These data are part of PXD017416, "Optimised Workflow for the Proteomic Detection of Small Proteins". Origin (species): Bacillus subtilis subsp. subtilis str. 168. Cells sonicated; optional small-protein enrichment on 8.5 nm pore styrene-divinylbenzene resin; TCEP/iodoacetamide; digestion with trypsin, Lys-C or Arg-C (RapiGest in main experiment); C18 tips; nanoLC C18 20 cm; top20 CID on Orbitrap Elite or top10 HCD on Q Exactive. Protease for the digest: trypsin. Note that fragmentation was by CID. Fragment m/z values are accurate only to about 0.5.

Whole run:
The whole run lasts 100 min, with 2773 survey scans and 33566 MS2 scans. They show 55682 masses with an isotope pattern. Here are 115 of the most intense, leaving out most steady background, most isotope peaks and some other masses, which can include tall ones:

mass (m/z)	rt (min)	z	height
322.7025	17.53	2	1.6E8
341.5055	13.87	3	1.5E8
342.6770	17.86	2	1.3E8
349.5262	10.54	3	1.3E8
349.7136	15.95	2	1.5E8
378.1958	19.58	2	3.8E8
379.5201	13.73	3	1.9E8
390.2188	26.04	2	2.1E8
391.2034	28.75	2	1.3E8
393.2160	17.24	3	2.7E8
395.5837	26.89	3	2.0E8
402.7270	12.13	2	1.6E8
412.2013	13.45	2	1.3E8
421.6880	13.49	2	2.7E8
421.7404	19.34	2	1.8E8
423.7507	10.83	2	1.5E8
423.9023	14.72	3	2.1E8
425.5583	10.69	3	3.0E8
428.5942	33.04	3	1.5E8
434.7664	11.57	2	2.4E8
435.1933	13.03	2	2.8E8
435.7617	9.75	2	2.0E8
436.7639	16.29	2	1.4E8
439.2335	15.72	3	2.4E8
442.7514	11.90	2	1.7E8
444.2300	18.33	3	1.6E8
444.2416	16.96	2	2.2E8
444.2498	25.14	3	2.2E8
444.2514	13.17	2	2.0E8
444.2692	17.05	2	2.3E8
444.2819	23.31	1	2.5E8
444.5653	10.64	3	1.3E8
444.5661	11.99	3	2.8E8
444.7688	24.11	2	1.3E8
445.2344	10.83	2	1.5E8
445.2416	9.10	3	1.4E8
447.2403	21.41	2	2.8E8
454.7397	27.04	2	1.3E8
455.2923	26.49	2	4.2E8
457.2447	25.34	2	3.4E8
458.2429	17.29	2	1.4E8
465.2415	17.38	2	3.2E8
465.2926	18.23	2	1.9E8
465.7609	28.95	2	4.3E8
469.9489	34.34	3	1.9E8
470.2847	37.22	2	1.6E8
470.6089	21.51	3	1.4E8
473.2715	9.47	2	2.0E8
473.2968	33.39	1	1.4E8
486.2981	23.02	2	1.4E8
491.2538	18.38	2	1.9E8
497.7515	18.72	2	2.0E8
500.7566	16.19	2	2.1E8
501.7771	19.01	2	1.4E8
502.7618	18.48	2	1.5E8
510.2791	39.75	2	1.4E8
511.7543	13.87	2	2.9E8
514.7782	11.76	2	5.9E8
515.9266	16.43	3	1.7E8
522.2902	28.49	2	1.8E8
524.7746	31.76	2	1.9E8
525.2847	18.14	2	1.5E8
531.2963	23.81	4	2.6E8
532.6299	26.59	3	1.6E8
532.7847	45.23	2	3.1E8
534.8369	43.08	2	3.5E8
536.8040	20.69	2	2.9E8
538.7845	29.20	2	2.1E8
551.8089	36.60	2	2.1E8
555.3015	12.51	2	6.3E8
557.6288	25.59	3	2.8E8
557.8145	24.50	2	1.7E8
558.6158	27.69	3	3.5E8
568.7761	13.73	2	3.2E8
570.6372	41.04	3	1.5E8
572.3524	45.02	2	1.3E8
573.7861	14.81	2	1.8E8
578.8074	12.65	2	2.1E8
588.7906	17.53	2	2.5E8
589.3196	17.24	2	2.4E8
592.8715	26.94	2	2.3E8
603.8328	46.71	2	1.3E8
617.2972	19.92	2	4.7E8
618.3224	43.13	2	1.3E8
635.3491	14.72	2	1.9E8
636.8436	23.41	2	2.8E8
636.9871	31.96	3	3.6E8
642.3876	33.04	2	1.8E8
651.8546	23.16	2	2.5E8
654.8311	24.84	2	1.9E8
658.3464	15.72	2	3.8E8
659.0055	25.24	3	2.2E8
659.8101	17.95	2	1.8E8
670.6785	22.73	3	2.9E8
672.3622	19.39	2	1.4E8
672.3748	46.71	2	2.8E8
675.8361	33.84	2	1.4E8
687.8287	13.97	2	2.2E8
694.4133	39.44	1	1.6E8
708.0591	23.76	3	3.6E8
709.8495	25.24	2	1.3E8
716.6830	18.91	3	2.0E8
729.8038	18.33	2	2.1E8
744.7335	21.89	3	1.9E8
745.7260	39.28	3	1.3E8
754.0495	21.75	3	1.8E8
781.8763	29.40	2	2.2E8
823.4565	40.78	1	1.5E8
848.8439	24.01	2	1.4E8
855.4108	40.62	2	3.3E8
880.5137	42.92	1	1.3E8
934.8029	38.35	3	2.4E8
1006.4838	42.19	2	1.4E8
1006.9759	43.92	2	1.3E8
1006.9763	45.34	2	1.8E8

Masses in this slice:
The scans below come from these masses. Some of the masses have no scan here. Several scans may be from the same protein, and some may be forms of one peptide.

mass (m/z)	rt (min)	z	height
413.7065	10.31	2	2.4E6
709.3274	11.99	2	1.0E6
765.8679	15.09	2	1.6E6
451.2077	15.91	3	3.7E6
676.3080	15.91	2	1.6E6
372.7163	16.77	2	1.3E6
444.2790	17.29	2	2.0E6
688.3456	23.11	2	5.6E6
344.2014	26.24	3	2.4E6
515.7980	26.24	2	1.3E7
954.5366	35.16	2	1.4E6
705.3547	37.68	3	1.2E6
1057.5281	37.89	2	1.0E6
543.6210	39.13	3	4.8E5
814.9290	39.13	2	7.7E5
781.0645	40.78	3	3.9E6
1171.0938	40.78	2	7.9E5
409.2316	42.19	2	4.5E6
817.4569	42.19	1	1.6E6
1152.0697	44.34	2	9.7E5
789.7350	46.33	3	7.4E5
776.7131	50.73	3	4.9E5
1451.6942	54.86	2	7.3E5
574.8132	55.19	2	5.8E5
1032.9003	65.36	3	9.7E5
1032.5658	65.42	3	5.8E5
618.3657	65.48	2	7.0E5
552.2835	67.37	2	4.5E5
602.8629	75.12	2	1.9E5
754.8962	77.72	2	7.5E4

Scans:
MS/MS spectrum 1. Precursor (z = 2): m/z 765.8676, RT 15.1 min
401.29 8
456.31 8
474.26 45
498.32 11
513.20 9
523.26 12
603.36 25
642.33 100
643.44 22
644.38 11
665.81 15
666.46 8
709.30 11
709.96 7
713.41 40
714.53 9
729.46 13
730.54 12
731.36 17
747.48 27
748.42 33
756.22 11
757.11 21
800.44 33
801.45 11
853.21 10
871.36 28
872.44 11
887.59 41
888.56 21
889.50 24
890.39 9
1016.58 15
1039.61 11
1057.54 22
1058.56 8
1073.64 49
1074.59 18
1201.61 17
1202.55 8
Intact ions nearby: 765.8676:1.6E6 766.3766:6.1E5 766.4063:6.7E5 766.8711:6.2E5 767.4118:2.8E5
Marked peaks:
m/z 642.33: y6
m/z 1073.64: y11
m/z 474.26: y4
m/z 887.59: y9
m/z 713.41: y7
m/z 800.44: y8
m/z 871.36: b10-H2O
m/z 889.50: b10
m/z 643.44: y6 isotope
m/z 1057.54: b12
m/z 757.11: precursor-H2O^2+
m/z 888.56: y9 isotope
m/z 1074.59: y11 isotope
m/z 731.36: b8
m/z 1201.61: y13
m/z 1016.58: y10
m/z 665.81: y14^2+
m/z 801.45: y8 isotope
m/z 1039.61: b12-H2O
m/z 709.30: y15^2+
m/z 872.44: b10-H2O isotope
m/z 714.53: y7 isotope
m/z 890.39: b10 isotope
m/z 1058.56: b12 isotope
m/z 1202.55: y13 isotope
m/z 456.31: y4-H2O
Best hit: ISEGAGESSAPAPTEK, high

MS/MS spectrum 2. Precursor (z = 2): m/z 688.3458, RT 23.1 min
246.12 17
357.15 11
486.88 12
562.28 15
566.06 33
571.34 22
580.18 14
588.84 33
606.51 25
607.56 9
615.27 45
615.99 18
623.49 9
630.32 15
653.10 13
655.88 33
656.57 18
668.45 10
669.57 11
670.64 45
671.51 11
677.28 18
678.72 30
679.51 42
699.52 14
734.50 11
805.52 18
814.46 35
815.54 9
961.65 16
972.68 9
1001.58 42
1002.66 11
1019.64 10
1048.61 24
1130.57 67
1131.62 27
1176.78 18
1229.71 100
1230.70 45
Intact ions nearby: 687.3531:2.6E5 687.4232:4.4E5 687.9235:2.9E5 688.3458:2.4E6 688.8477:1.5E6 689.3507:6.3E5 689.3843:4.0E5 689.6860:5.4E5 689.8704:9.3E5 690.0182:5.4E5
Marked peaks:
m/z 1229.71: b11
m/z 1130.57: b10
m/z 1230.70: b11 isotope
m/z 615.27: b11^2+
m/z 679.51: precursor-H2O^2+
m/z 1001.58: b9
m/z 814.46: y7
m/z 566.06: b10^2+
m/z 588.84: y10^2+
m/z 1131.62: b10 isotope
m/z 1048.61: y9
m/z 571.34: y5
m/z 1176.78: y10
m/z 677.28: b6
m/z 805.52: b7
m/z 246.12: y2
m/z 961.65: y8
m/z 562.28: b5
m/z 699.52: y6
m/z 653.10: y11^2+
m/z 1002.66: b9 isotope
m/z 357.15: y3-H2O
m/z 815.54: y7 isotope
Best hit: AQQSFDKPVEVQ, high

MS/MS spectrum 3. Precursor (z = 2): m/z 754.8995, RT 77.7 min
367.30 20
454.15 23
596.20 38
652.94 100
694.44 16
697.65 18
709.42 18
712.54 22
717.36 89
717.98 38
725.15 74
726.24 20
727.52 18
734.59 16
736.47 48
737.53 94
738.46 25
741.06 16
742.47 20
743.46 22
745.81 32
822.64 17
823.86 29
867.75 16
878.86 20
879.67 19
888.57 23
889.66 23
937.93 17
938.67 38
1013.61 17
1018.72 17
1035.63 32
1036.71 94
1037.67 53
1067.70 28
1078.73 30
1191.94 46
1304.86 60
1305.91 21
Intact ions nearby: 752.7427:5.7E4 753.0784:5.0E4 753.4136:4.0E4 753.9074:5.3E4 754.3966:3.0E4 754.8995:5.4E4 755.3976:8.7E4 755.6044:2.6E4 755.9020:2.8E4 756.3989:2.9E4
Marked peaks:
m/z 1304.86: b11
m/z 1191.94: b10
m/z 745.81: precursor-H2O^2+
m/z 1078.73: b9
m/z 1305.91: b11 isotope
m/z 367.30: b3
m/z 1013.61: y9
Best hit: [+26.0157]-NLLEDPEQLLLEG, very low

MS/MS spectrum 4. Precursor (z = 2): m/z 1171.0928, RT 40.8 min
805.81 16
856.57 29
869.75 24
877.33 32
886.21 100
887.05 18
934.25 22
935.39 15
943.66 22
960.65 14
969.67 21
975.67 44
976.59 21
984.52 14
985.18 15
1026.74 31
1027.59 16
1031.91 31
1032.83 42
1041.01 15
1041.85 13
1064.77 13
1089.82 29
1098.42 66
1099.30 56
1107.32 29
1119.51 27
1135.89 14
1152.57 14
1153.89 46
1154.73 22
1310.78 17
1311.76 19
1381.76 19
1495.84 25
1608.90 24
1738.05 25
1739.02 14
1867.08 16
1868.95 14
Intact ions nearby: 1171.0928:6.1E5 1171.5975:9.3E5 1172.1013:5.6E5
Marked peaks:
m/z 886.21: y15^2+
m/z 1098.42: b19^2+
m/z 877.33: y15-H2O^2+
m/z 1026.74: b9
m/z 1031.91: y9
m/z 856.57: b7
m/z 1738.05: b15
m/z 1495.84: b13
m/z 1608.90: b14
m/z 869.75: b15^2+
m/z 934.25: b16^2+
m/z 943.66: y8-NH3 or y16^2+
m/z 969.67: b8
m/z 1381.76: b12
m/z 1310.78: b11
m/z 1027.59: b9 isotope
m/z 1867.08: b16
m/z 960.65: y8
m/z 1739.02: b15 isotope
m/z 1064.77: y18^2+
Best hit: VNELDERIGHFANIEETLNK, high

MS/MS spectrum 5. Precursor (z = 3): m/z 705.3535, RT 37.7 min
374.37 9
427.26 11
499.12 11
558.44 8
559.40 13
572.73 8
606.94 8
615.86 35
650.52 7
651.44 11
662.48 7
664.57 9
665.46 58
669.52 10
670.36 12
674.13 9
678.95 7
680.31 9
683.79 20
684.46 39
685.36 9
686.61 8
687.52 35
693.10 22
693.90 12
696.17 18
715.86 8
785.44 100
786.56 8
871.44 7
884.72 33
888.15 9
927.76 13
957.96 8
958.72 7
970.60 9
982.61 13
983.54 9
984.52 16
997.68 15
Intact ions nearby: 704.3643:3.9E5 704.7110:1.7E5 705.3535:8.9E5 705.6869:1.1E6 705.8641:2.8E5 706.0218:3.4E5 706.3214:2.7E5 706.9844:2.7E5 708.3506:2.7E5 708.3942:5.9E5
Marked peaks:
m/z 785.44: y6
m/z 665.46: b13^2+
m/z 684.46: y5
m/z 615.86: b12^2+
m/z 884.72: y7 or y16-H2O^2+
m/z 984.52: b18^2+ or y18-H2O^2+
m/z 997.68: y8
m/z 927.76: b17^2+
m/z 559.40: b11^2+
m/z 427.26: b9-H2O^2+
m/z 970.60: b10
m/z 786.56: y6 isotope
m/z 957.96: y17^2+
m/z 558.44: a6
m/z 606.94: b12-H2O^2+
m/z 871.44: b9
Best hit: KAEEAGVDAVM[+15.9949]LVTPYYNK, high

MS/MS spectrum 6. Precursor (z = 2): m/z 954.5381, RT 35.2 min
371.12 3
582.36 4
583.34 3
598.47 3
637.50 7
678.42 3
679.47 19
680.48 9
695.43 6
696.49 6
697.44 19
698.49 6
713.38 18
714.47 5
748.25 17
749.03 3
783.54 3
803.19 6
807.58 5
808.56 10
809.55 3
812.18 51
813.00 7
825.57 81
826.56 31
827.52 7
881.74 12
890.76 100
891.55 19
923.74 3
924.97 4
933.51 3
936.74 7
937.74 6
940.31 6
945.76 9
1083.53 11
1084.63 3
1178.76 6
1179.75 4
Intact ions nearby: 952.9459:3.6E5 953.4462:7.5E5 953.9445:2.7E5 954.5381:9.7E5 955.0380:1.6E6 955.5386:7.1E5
Marked peaks:
m/z 825.57: y7
m/z 812.18: y15^2+
m/z 826.56: y7 isotope
m/z 713.38: b7
m/z 881.74: b17^2+
m/z 1083.53: b11
m/z 808.56: y7-NH3
m/z 945.76: precursor-H2O^2+
m/z 695.43: b7-H2O
m/z 1178.76: y11-NH3
m/z 807.58: y7-H2O
m/z 714.47: b7 isotope
m/z 1179.75: y11-NH3 isotope
m/z 371.12: a4
m/z 1084.63: b11 isotope
m/z 809.55: y7-NH3 isotope
Best hit: GIDLSQVPTGDPLGRVRK, fairly high

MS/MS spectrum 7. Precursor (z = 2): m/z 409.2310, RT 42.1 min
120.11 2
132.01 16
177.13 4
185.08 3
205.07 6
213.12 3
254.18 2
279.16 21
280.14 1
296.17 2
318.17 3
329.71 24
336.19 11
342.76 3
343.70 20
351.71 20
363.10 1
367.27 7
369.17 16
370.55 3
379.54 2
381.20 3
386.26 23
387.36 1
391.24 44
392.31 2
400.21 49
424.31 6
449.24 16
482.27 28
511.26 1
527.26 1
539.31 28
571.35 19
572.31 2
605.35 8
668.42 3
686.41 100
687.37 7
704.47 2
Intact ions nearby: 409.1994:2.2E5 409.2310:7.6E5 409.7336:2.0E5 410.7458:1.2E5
Marked peaks:
m/z 686.41: b6
m/z 400.21: precursor-H2O^2+
m/z 539.31: b5
m/z 482.27: b4
m/z 279.16: y2
m/z 343.70: b6^2+
m/z 351.71: y6^2+
m/z 132.01: y1
m/z 449.24: y4
m/z 369.17: b3
m/z 336.19: y3
m/z 605.35: y5
m/z 687.37: b6 isotope
m/z 668.42: b6-H2O
m/z 185.08: a2
m/z 318.17: y3-H2O
m/z 213.12: b2
m/z 120.11: imm(F)
Best hit: DPRIGFL, high

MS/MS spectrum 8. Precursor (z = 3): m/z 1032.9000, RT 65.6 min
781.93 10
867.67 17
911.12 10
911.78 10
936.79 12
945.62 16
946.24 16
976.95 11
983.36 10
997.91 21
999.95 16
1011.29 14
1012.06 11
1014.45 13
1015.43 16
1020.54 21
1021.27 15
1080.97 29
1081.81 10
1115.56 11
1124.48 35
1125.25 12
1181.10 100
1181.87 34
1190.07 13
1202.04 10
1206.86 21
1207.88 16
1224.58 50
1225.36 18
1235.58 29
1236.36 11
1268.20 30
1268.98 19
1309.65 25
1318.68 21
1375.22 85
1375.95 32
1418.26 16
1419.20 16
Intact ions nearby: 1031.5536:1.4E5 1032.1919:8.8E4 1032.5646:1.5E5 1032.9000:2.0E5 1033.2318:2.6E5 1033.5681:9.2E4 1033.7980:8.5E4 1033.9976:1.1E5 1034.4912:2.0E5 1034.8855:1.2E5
Marked peaks:
m/z 1181.10: b22^2+
m/z 1375.22: b26^2+
m/z 1224.58: b23^2+
m/z 1124.48: b21^2+
m/z 1080.97: b20^2+
m/z 1206.86: b12
m/z 1318.68: b25^2+ or y24-H2O^2+
m/z 945.62: y17^2+
m/z 946.24: b18^2+ or b27^3+
m/z 1418.26: b27^2+
m/z 1207.88: b12 isotope
Best hit: GLDVGSVRLPLVPLTEDERLSLSSTISEL as its M+1 isotope, very low; alternatively GLDVGSVRLPLVPLTEDER[+0.9840]LSLSSTISEL, very low
Either deamidation, or the instrument picked a heavier isotope.

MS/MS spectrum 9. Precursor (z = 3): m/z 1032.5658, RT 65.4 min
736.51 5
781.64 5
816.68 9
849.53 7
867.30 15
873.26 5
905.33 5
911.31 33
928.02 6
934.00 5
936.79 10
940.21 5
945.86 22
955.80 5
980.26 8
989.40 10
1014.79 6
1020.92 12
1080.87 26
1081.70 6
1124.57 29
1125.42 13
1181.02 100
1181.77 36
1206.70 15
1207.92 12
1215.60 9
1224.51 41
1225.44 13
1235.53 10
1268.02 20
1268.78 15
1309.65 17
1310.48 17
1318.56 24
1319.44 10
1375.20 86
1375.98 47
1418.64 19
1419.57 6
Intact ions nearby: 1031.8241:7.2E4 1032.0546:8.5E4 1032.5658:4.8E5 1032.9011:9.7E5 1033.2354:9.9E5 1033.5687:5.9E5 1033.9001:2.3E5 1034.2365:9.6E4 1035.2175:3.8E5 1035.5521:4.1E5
Marked peaks:
m/z 1181.02: b22^2+
m/z 1375.20: b26^2+
m/z 1224.51: b23^2+
m/z 1124.57: b21^2+
m/z 1080.87: b20^2+
m/z 1318.56: b25^2+
m/z 1268.02: b24^2+
m/z 1418.64: b27^2+
m/z 1206.70: b12
m/z 816.68: b23^3+
m/z 849.53: y8
m/z 736.51: y7
Best hit: GLDVGSVRLPLVPLTEDERLSLSSTISEL, fairly high

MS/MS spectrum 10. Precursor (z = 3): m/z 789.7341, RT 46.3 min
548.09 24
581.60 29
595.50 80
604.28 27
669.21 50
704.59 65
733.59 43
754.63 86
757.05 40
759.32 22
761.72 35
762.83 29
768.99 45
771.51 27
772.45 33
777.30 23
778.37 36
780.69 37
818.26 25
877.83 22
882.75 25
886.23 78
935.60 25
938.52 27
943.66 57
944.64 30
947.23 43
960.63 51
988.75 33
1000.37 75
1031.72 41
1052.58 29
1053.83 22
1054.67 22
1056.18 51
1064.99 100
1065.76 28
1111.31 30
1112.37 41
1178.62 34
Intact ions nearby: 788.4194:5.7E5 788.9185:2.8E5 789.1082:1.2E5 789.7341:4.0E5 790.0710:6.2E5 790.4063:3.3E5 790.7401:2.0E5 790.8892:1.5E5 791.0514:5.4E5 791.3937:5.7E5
Compared with scan 4, the neutral mass is about 26.01 Da heavier. Recurring here: scan 4's y8, y9, y15^2+ and y18^2+. Moved by the same mass, divided by the ion's charge: scan 4's b9 to 1052.58, b16^2+ to 947.23, b19^2+ to 1111.31.
Marked peaks:
m/z 1064.99: y18^2+
m/z 595.50: b10^2+
m/z 886.23: y15^2+
m/z 1000.37: y17^2+
m/z 704.59: b12^2+
m/z 943.66: y16^2+
m/z 960.63: y8
m/z 669.21: b11^2+
m/z 947.23: b16^2+
m/z 733.59: y6
m/z 1031.72: y9
m/z 761.72: b13^2+
m/z 1178.62: y10
m/z 1111.31: b19^2+
m/z 1052.58: b9
m/z 604.28: y5
m/z 882.75: b15^2+ or b7
m/z 818.26: b14^2+
m/z 548.09: y14^3+
Best hit: [+26.0157]-VNELDERIGHFANIEETLNK, medium

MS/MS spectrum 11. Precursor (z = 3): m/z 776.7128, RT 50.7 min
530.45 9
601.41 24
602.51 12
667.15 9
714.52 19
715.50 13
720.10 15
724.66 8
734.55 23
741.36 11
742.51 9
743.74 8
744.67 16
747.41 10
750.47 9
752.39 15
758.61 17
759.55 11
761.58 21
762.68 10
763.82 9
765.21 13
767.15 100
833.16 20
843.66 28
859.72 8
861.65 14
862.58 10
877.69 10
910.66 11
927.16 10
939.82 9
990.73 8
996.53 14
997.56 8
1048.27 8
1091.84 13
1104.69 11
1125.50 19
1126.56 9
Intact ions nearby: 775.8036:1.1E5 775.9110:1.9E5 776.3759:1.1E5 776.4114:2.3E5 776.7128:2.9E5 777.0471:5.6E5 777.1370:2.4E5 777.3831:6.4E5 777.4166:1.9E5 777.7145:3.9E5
Marked peaks:
m/z 601.41: y5
m/z 734.55: b12^2+
m/z 714.52: y6
m/z 1125.50: b9
m/z 752.39: b6
m/z 861.65: y7
m/z 996.53: b8
m/z 1091.84: b18^2+
m/z 1104.69: y9
m/z 1126.56: b9 isotope
m/z 667.15: y11^2+
m/z 530.45: y4
m/z 724.66: y12^2+
m/z 990.73: y8
m/z 997.56: b8 isotope
Best hit: [+26.0157]-SFRGYDEDEVNEFLAQVRK, medium

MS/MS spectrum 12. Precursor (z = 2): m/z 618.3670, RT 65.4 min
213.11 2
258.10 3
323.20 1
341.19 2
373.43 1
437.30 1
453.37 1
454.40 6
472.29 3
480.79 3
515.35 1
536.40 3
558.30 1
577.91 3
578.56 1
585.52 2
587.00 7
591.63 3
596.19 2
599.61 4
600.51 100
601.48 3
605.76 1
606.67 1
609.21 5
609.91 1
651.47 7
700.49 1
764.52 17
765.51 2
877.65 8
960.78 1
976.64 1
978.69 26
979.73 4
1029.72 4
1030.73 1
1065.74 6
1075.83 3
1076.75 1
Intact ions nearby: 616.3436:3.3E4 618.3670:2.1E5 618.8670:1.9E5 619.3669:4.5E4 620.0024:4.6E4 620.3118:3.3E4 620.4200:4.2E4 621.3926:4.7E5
Marked peaks:
m/z 978.69: y8
m/z 764.52: y6
m/z 877.65: y7
m/z 651.47: y5
m/z 454.40: b4-H2O
m/z 1065.74: y9
m/z 979.73: y8 isotope
m/z 258.10: b2
m/z 536.40: y4
m/z 472.29: b4
m/z 585.52: b5
m/z 341.19: b3-H2O
m/z 765.51: y6 isotope
m/z 976.64: b8
m/z 700.49: b6
Best hit: [+57.0215]-LSTLIDYLLK, fairly high

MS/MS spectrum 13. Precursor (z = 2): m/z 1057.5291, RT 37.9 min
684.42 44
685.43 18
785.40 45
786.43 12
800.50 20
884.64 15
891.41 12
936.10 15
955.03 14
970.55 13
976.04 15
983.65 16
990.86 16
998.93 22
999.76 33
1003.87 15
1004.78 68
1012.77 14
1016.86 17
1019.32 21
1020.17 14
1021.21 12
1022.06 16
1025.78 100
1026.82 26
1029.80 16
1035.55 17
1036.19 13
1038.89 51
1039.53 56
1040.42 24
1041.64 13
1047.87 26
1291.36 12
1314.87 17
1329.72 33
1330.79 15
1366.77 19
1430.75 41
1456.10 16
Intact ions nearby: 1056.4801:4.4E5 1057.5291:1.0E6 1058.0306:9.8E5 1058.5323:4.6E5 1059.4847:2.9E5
Same neutral mass as scan 5, in a different charge state and at about the same time. Recurring here: scan 5's b10, y5 and y6.
Marked peaks:
m/z 785.40: y6
m/z 684.42: y5
m/z 1430.75: b14
m/z 1329.72: b13
m/z 800.50: b8
m/z 685.43: b7
m/z 1314.87: y11
m/z 884.64: y7 or y16-H2O^2+
m/z 1330.79: b13 isotope
m/z 970.55: b10
m/z 786.43: y6 isotope
Best hit: KAEEAGVDAVM[+15.9949]LVTPYYNK, fairly high

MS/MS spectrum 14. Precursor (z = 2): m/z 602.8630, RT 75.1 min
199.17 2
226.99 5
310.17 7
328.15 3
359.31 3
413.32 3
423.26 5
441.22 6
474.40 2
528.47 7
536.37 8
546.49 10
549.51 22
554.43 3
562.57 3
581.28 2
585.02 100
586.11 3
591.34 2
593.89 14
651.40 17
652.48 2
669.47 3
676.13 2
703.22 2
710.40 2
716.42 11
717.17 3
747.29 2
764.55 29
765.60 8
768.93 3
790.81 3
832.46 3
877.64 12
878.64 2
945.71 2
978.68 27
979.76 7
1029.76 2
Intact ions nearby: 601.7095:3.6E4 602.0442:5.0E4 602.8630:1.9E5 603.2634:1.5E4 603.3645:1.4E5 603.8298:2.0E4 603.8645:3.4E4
Relative to scan 12, this peptide measures about 31.01 Da lighter. Recurring here: that scan's y5, y6, y7 and y8. Moved by the same mass: scan 12's b2 to 226.99, b4 to 441.22, b5 to 554.43, b6 to 669.47, b8 to 945.71.
Marked peaks:
m/z 764.55: y6
m/z 978.68: y8
m/z 651.40: y5
m/z 593.89: precursor-H2O^2+
m/z 877.64: y7
m/z 765.60: y6 isotope
m/z 979.76: y8 isotope
m/z 310.17: b3-H2O
m/z 441.22: b4
m/z 423.26: b4-H2O
m/z 226.99: b2
m/z 554.43: b5
m/z 328.15: b3
m/z 832.46: b7
m/z 669.47: b6
m/z 413.32: a4
m/z 945.71: b8
m/z 878.64: y7 isotope
m/z 199.17: a2
m/z 652.48: y5 isotope
Best hit: [+26.0157]-LSTLIDYLLK, medium

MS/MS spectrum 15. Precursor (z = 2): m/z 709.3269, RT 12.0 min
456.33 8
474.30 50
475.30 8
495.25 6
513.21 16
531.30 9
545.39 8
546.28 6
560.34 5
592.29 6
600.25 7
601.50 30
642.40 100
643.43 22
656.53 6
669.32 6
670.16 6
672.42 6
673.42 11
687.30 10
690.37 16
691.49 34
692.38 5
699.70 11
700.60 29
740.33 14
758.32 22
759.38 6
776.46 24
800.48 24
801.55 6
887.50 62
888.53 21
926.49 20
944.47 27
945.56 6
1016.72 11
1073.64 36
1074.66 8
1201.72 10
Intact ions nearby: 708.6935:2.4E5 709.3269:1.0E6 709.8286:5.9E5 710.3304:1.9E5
Against scan 1, the neutral mass is about 113.08 Da lighter. Recurring here: that scan's y4, y6, y8, y9, y10, y11 and y13. Shifted by that mass: scan 1's b10 to 776.46 (b9 here), b12 to 944.47 (b11 here).
Marked peaks:
m/z 642.40: y6
m/z 887.50: y9
m/z 474.30: y4
m/z 1073.64: y11
m/z 601.50: y13^2+
m/z 700.60: precursor-H2O^2+
m/z 944.47: b11
m/z 776.46: b9
m/z 800.48: y8
m/z 758.32: b9-H2O
m/z 643.43: y6 isotope
m/z 888.53: y9 isotope
m/z 926.49: b11-H2O
m/z 513.21: b6-H2O
m/z 1016.72: y10
m/z 1201.72: y13
m/z 687.30: b8-H2O
m/z 531.30: b6
m/z 456.33: y4-H2O
m/z 1074.66: y11 isotope
m/z 475.30: y4 isotope
m/z 545.39: y5
m/z 600.25: b7-H2O
m/z 945.56: b11 isotope
m/z 801.55: y8 isotope
Best hit: SEGAGESSAPAPTEK, high

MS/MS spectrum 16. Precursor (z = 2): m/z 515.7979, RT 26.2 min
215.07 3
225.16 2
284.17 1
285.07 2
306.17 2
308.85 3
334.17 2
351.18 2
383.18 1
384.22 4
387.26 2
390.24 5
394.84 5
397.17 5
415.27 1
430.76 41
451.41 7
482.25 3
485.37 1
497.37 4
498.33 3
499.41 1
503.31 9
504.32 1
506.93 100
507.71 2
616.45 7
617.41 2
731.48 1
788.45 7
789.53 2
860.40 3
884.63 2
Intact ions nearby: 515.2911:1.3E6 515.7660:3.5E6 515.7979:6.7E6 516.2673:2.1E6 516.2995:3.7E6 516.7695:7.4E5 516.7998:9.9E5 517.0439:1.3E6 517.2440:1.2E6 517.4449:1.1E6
Marked peaks:
m/z 506.93: precursor-H2O^2+
m/z 503.31: y4
m/z 451.41: y8^2+
m/z 788.45: y7
m/z 616.45: y5
m/z 394.84: y7^2+
m/z 397.17: b4-H2O
m/z 390.24: y3
m/z 308.85: y5^2+
m/z 215.07: a2
m/z 617.41: y5 isotope
m/z 387.26: a4
m/z 789.53: y7 isotope
m/z 504.32: y4 isotope
Best hit: ELGDIISRK, high

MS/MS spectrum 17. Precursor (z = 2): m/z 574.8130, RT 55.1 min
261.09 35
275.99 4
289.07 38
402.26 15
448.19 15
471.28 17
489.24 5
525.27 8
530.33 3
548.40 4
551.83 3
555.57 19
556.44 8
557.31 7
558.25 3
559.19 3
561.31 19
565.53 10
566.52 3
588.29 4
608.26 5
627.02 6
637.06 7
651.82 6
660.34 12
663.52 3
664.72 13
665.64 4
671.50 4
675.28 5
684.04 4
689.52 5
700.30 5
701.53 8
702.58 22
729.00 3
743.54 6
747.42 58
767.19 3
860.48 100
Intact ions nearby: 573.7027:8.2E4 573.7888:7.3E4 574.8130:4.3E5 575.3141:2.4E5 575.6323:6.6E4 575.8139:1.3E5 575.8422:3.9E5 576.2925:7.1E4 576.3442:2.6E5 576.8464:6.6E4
Marked peaks:
m/z 860.48: y8
m/z 747.42: y7
m/z 289.07: b2
m/z 261.09: a2
m/z 561.31: y5
m/z 471.28: b4-H2O
m/z 402.26: b3
m/z 448.19: y4
m/z 660.34: y6
m/z 701.53: b6
m/z 489.24: b4
m/z 588.29: b5
Best hit: [+26.0157]-VYISVLGDEK, low

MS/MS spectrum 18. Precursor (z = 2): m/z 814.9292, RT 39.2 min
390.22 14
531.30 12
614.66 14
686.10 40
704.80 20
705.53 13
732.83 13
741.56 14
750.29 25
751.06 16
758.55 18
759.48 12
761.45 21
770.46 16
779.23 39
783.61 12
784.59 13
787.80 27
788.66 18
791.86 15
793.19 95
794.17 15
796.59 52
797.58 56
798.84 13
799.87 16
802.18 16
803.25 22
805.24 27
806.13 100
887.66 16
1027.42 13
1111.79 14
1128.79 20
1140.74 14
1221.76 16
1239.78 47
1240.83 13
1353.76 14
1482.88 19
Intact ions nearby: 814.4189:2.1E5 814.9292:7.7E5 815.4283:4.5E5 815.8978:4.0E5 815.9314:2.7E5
Marked peaks:
m/z 806.13: precursor-H2O^2+
m/z 1239.78: b10
m/z 686.10: y11^2+
m/z 1128.79: y9
m/z 1482.88: b12
m/z 758.55: y6
m/z 887.66: y7
m/z 1221.76: b10-H2O
m/z 390.22: y3
m/z 1111.79: y9-NH3
m/z 1140.74: b9
m/z 1353.76: b11
m/z 741.56: y6-NH3 or y12-H2O^2+
m/z 1240.83: b10 isotope
Best hit: EELEQIERIVNEK, high

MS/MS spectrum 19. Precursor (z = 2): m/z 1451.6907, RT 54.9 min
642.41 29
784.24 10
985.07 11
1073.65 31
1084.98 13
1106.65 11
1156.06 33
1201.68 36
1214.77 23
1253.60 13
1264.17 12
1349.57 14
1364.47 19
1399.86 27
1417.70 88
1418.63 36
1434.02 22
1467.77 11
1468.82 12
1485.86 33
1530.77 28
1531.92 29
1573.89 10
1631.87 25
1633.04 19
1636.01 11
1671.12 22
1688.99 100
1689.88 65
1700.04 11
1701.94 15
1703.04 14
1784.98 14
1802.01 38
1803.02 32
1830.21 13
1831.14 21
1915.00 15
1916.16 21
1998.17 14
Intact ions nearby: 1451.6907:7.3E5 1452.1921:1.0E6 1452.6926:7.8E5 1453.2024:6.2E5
Compared with scan 1, the neutral mass is about 1371.65 Da heavier. Shared peaks include scan 1's y6, y11 and y13.
Marked peaks:
m/z 1688.99: y18
m/z 1417.70: y15
m/z 1689.88: y18 isotope
m/z 1802.01: y19
m/z 1201.68: y13
m/z 1418.63: y15 isotope
m/z 1485.86: b15
m/z 1803.02: y19 isotope
m/z 1073.65: y11
m/z 642.41: y6
m/z 1531.92: y16 isotope
m/z 1530.77: y16
m/z 1631.87: y17
m/z 1214.77: b12
m/z 1916.16: y20 isotope
m/z 1633.04: y17 isotope
m/z 1701.94: b17
m/z 1915.00: y20
m/z 1998.17: b21-H2O
m/z 1784.98: y19-NH3
m/z 1703.04: b17 isotope
m/z 1253.60: b13-H2O
m/z 1468.82: b15-NH3
m/z 1467.77: b15-H2O
Best hit: DSGDTVQVGEIIGTISEGAGESSAPAPTEK, fairly high

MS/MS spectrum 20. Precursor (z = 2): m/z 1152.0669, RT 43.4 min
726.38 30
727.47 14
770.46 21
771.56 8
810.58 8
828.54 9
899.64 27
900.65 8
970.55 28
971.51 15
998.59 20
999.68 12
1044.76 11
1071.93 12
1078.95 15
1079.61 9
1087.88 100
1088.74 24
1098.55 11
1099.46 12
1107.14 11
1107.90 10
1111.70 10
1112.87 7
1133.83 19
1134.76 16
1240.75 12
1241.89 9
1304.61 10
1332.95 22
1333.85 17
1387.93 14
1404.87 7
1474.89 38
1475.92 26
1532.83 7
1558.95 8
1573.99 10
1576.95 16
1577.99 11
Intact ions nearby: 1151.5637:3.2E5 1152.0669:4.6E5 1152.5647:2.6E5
Marked peaks:
m/z 726.38: b6
m/z 970.55: b8
m/z 1332.95: y11
m/z 1333.85: y11 isotope
m/z 1576.95: y13
m/z 971.51: b8 isotope
m/z 727.47: b6 isotope
m/z 1099.46: b9
m/z 1577.99: y13 isotope
m/z 1558.95: y13-H2O
Best hit: SFRGYDEDEVNEFLAQVRK as its M+1 isotope, low

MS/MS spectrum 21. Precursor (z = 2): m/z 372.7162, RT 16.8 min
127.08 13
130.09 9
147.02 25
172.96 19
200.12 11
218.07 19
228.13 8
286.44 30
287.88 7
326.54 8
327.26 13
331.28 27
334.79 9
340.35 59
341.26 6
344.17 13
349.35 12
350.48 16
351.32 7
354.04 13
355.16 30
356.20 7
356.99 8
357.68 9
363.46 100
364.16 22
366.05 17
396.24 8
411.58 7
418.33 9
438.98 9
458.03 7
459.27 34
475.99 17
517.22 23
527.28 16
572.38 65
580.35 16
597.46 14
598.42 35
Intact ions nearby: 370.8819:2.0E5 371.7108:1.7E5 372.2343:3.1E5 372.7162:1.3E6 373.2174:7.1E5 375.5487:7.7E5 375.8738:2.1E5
Marked peaks:
m/z 363.46: precursor-H2O^2+
m/z 572.38: y5
m/z 598.42: b6
m/z 459.27: y4
m/z 331.28: y3
m/z 147.02: y1
m/z 172.96: b2
m/z 218.07: y2
m/z 527.28: b5
m/z 580.35: b6-H2O
m/z 344.17: y6^2+
m/z 200.12: y2-H2O
m/z 130.09: y1-NH3
m/z 396.24: b4-H2O
Best hit: GDLQIAK, high

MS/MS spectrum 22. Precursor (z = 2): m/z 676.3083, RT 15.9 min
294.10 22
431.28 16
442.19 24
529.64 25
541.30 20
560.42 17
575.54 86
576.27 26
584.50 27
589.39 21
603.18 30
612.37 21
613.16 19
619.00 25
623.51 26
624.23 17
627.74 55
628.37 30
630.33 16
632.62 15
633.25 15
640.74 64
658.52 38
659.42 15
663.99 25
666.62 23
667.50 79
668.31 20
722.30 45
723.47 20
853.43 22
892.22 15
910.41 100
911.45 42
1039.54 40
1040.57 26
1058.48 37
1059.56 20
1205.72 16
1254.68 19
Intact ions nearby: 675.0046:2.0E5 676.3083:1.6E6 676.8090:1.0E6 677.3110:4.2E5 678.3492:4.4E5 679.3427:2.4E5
Marked peaks:
m/z 910.41: y7
m/z 667.50: precursor-H2O^2+
m/z 627.74: y10^2+
m/z 722.30: y5
m/z 911.45: y7 isotope
m/z 1039.54: y8
m/z 1058.48: b9
m/z 603.18: b10^2+
m/z 584.50: y9^2+
m/z 1040.57: y8 isotope
m/z 442.19: b4
m/z 294.10: y2
m/z 853.43: y6
m/z 541.30: y4-H2O
m/z 1059.56: b9 isotope
m/z 723.47: y5 isotope
m/z 1254.68: y10
m/z 431.28: y3
m/z 630.33: b6
Best hit: PSQEGMYQHFK, high

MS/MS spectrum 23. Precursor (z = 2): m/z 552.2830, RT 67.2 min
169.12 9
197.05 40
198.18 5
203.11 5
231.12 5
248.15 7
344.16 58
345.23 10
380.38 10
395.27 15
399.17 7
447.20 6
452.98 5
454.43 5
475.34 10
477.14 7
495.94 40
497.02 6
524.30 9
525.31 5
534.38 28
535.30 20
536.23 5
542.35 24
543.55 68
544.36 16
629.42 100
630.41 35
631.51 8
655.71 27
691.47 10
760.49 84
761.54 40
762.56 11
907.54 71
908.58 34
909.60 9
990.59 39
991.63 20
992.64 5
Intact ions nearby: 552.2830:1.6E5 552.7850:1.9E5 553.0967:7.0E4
Marked peaks: -
Best hit: unidentified

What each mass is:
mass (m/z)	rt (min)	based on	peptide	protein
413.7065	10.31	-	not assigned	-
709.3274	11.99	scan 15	SEGAGESSAPAPTEK	odhB
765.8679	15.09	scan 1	ISEGAGESSAPAPTEK	odhB
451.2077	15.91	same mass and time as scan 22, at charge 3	PSQEGMYQHFK	dapA
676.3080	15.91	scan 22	PSQEGMYQHFK	dapA
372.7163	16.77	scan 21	GDLQIAK	rbfA
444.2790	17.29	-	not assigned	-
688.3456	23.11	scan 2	AQQSFDKPVEVQ	odhB
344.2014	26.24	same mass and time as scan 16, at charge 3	ELGDIISRK	rbfA
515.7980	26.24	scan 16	ELGDIISRK	rbfA
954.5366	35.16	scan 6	GIDLSQVPTGDPLGRVRK	odhB
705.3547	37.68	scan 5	KAEEAGVDAVM[+15.9949]LVTPYYNK	dapA
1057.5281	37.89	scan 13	KAEEAGVDAVM[+15.9949]LVTPYYNK	dapA
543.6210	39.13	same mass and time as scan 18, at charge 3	EELEQIERIVNEK	alaS
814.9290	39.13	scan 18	EELEQIERIVNEK	alaS
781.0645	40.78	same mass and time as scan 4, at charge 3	VNELDERIGHFANIEETLNK	divIVA
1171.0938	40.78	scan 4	VNELDERIGHFANIEETLNK	divIVA
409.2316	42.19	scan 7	DPRIGFL	rbfA
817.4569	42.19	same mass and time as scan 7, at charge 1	DPRIGFL	rbfA
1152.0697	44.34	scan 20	SFRGYDEDEVNEFLAQVRK as its M+1 isotope (uncertain)	divIVA, if the peptide is right
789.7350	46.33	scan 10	[+26.0157]-VNELDERIGHFANIEETLNK (uncertain)	divIVA, if the peptide is right
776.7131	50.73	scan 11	[+26.0157]-SFRGYDEDEVNEFLAQVRK (uncertain)	divIVA, if the peptide is right
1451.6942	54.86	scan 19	DSGDTVQVGEIIGTISEGAGESSAPAPTEK	odhB
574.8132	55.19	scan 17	[+26.0157]-VYISVLGDEK (uncertain)	rbfA, if the peptide is right
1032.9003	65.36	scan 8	GLDVGSVRLPLVPLTEDERLSLSSTISEL as its M+1 isotope (only a guess)	dapA, if the peptide is right
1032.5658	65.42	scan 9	GLDVGSVRLPLVPLTEDERLSLSSTISEL	dapA
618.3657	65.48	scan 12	[+57.0215]-LSTLIDYLLK	dapA
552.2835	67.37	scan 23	not assigned	-
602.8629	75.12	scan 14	[+26.0157]-LSTLIDYLLK (uncertain)	dapA, if the peptide is right
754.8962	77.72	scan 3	[+26.0157]-NLLEDPEQLLLEG (only a guess)	odhB, if the peptide is right

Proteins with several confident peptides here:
- Scans 1, 2, 6, 15 and 19: 5 peptides of Dihydrolipoyllysine-residue succinyltransferase component of 2-oxoglutarate dehydrogenase complex (odhB, P16263). These scans cover residues 61-90, 136-153 and 179-190 of its 417 residues. Scan 3 may belong here too.
- Scans 5, 9, 12, 13 and 22: 4 peptides of 4-hydroxy-tetrahydrodipicolinate synthase (dapA, Q04796). These scans cover residues 25-34, 92-121 and 262-290 of its 290 residues. Scans 8 and 14 may belong here too.
- Scans 7, 16 and 21: 3 peptides of Ribosome-binding factor A (rbfA, P32731). These scans cover residues 15-23, 26-32 and 41-47 of its 117 residues. Scan 17 may belong here too.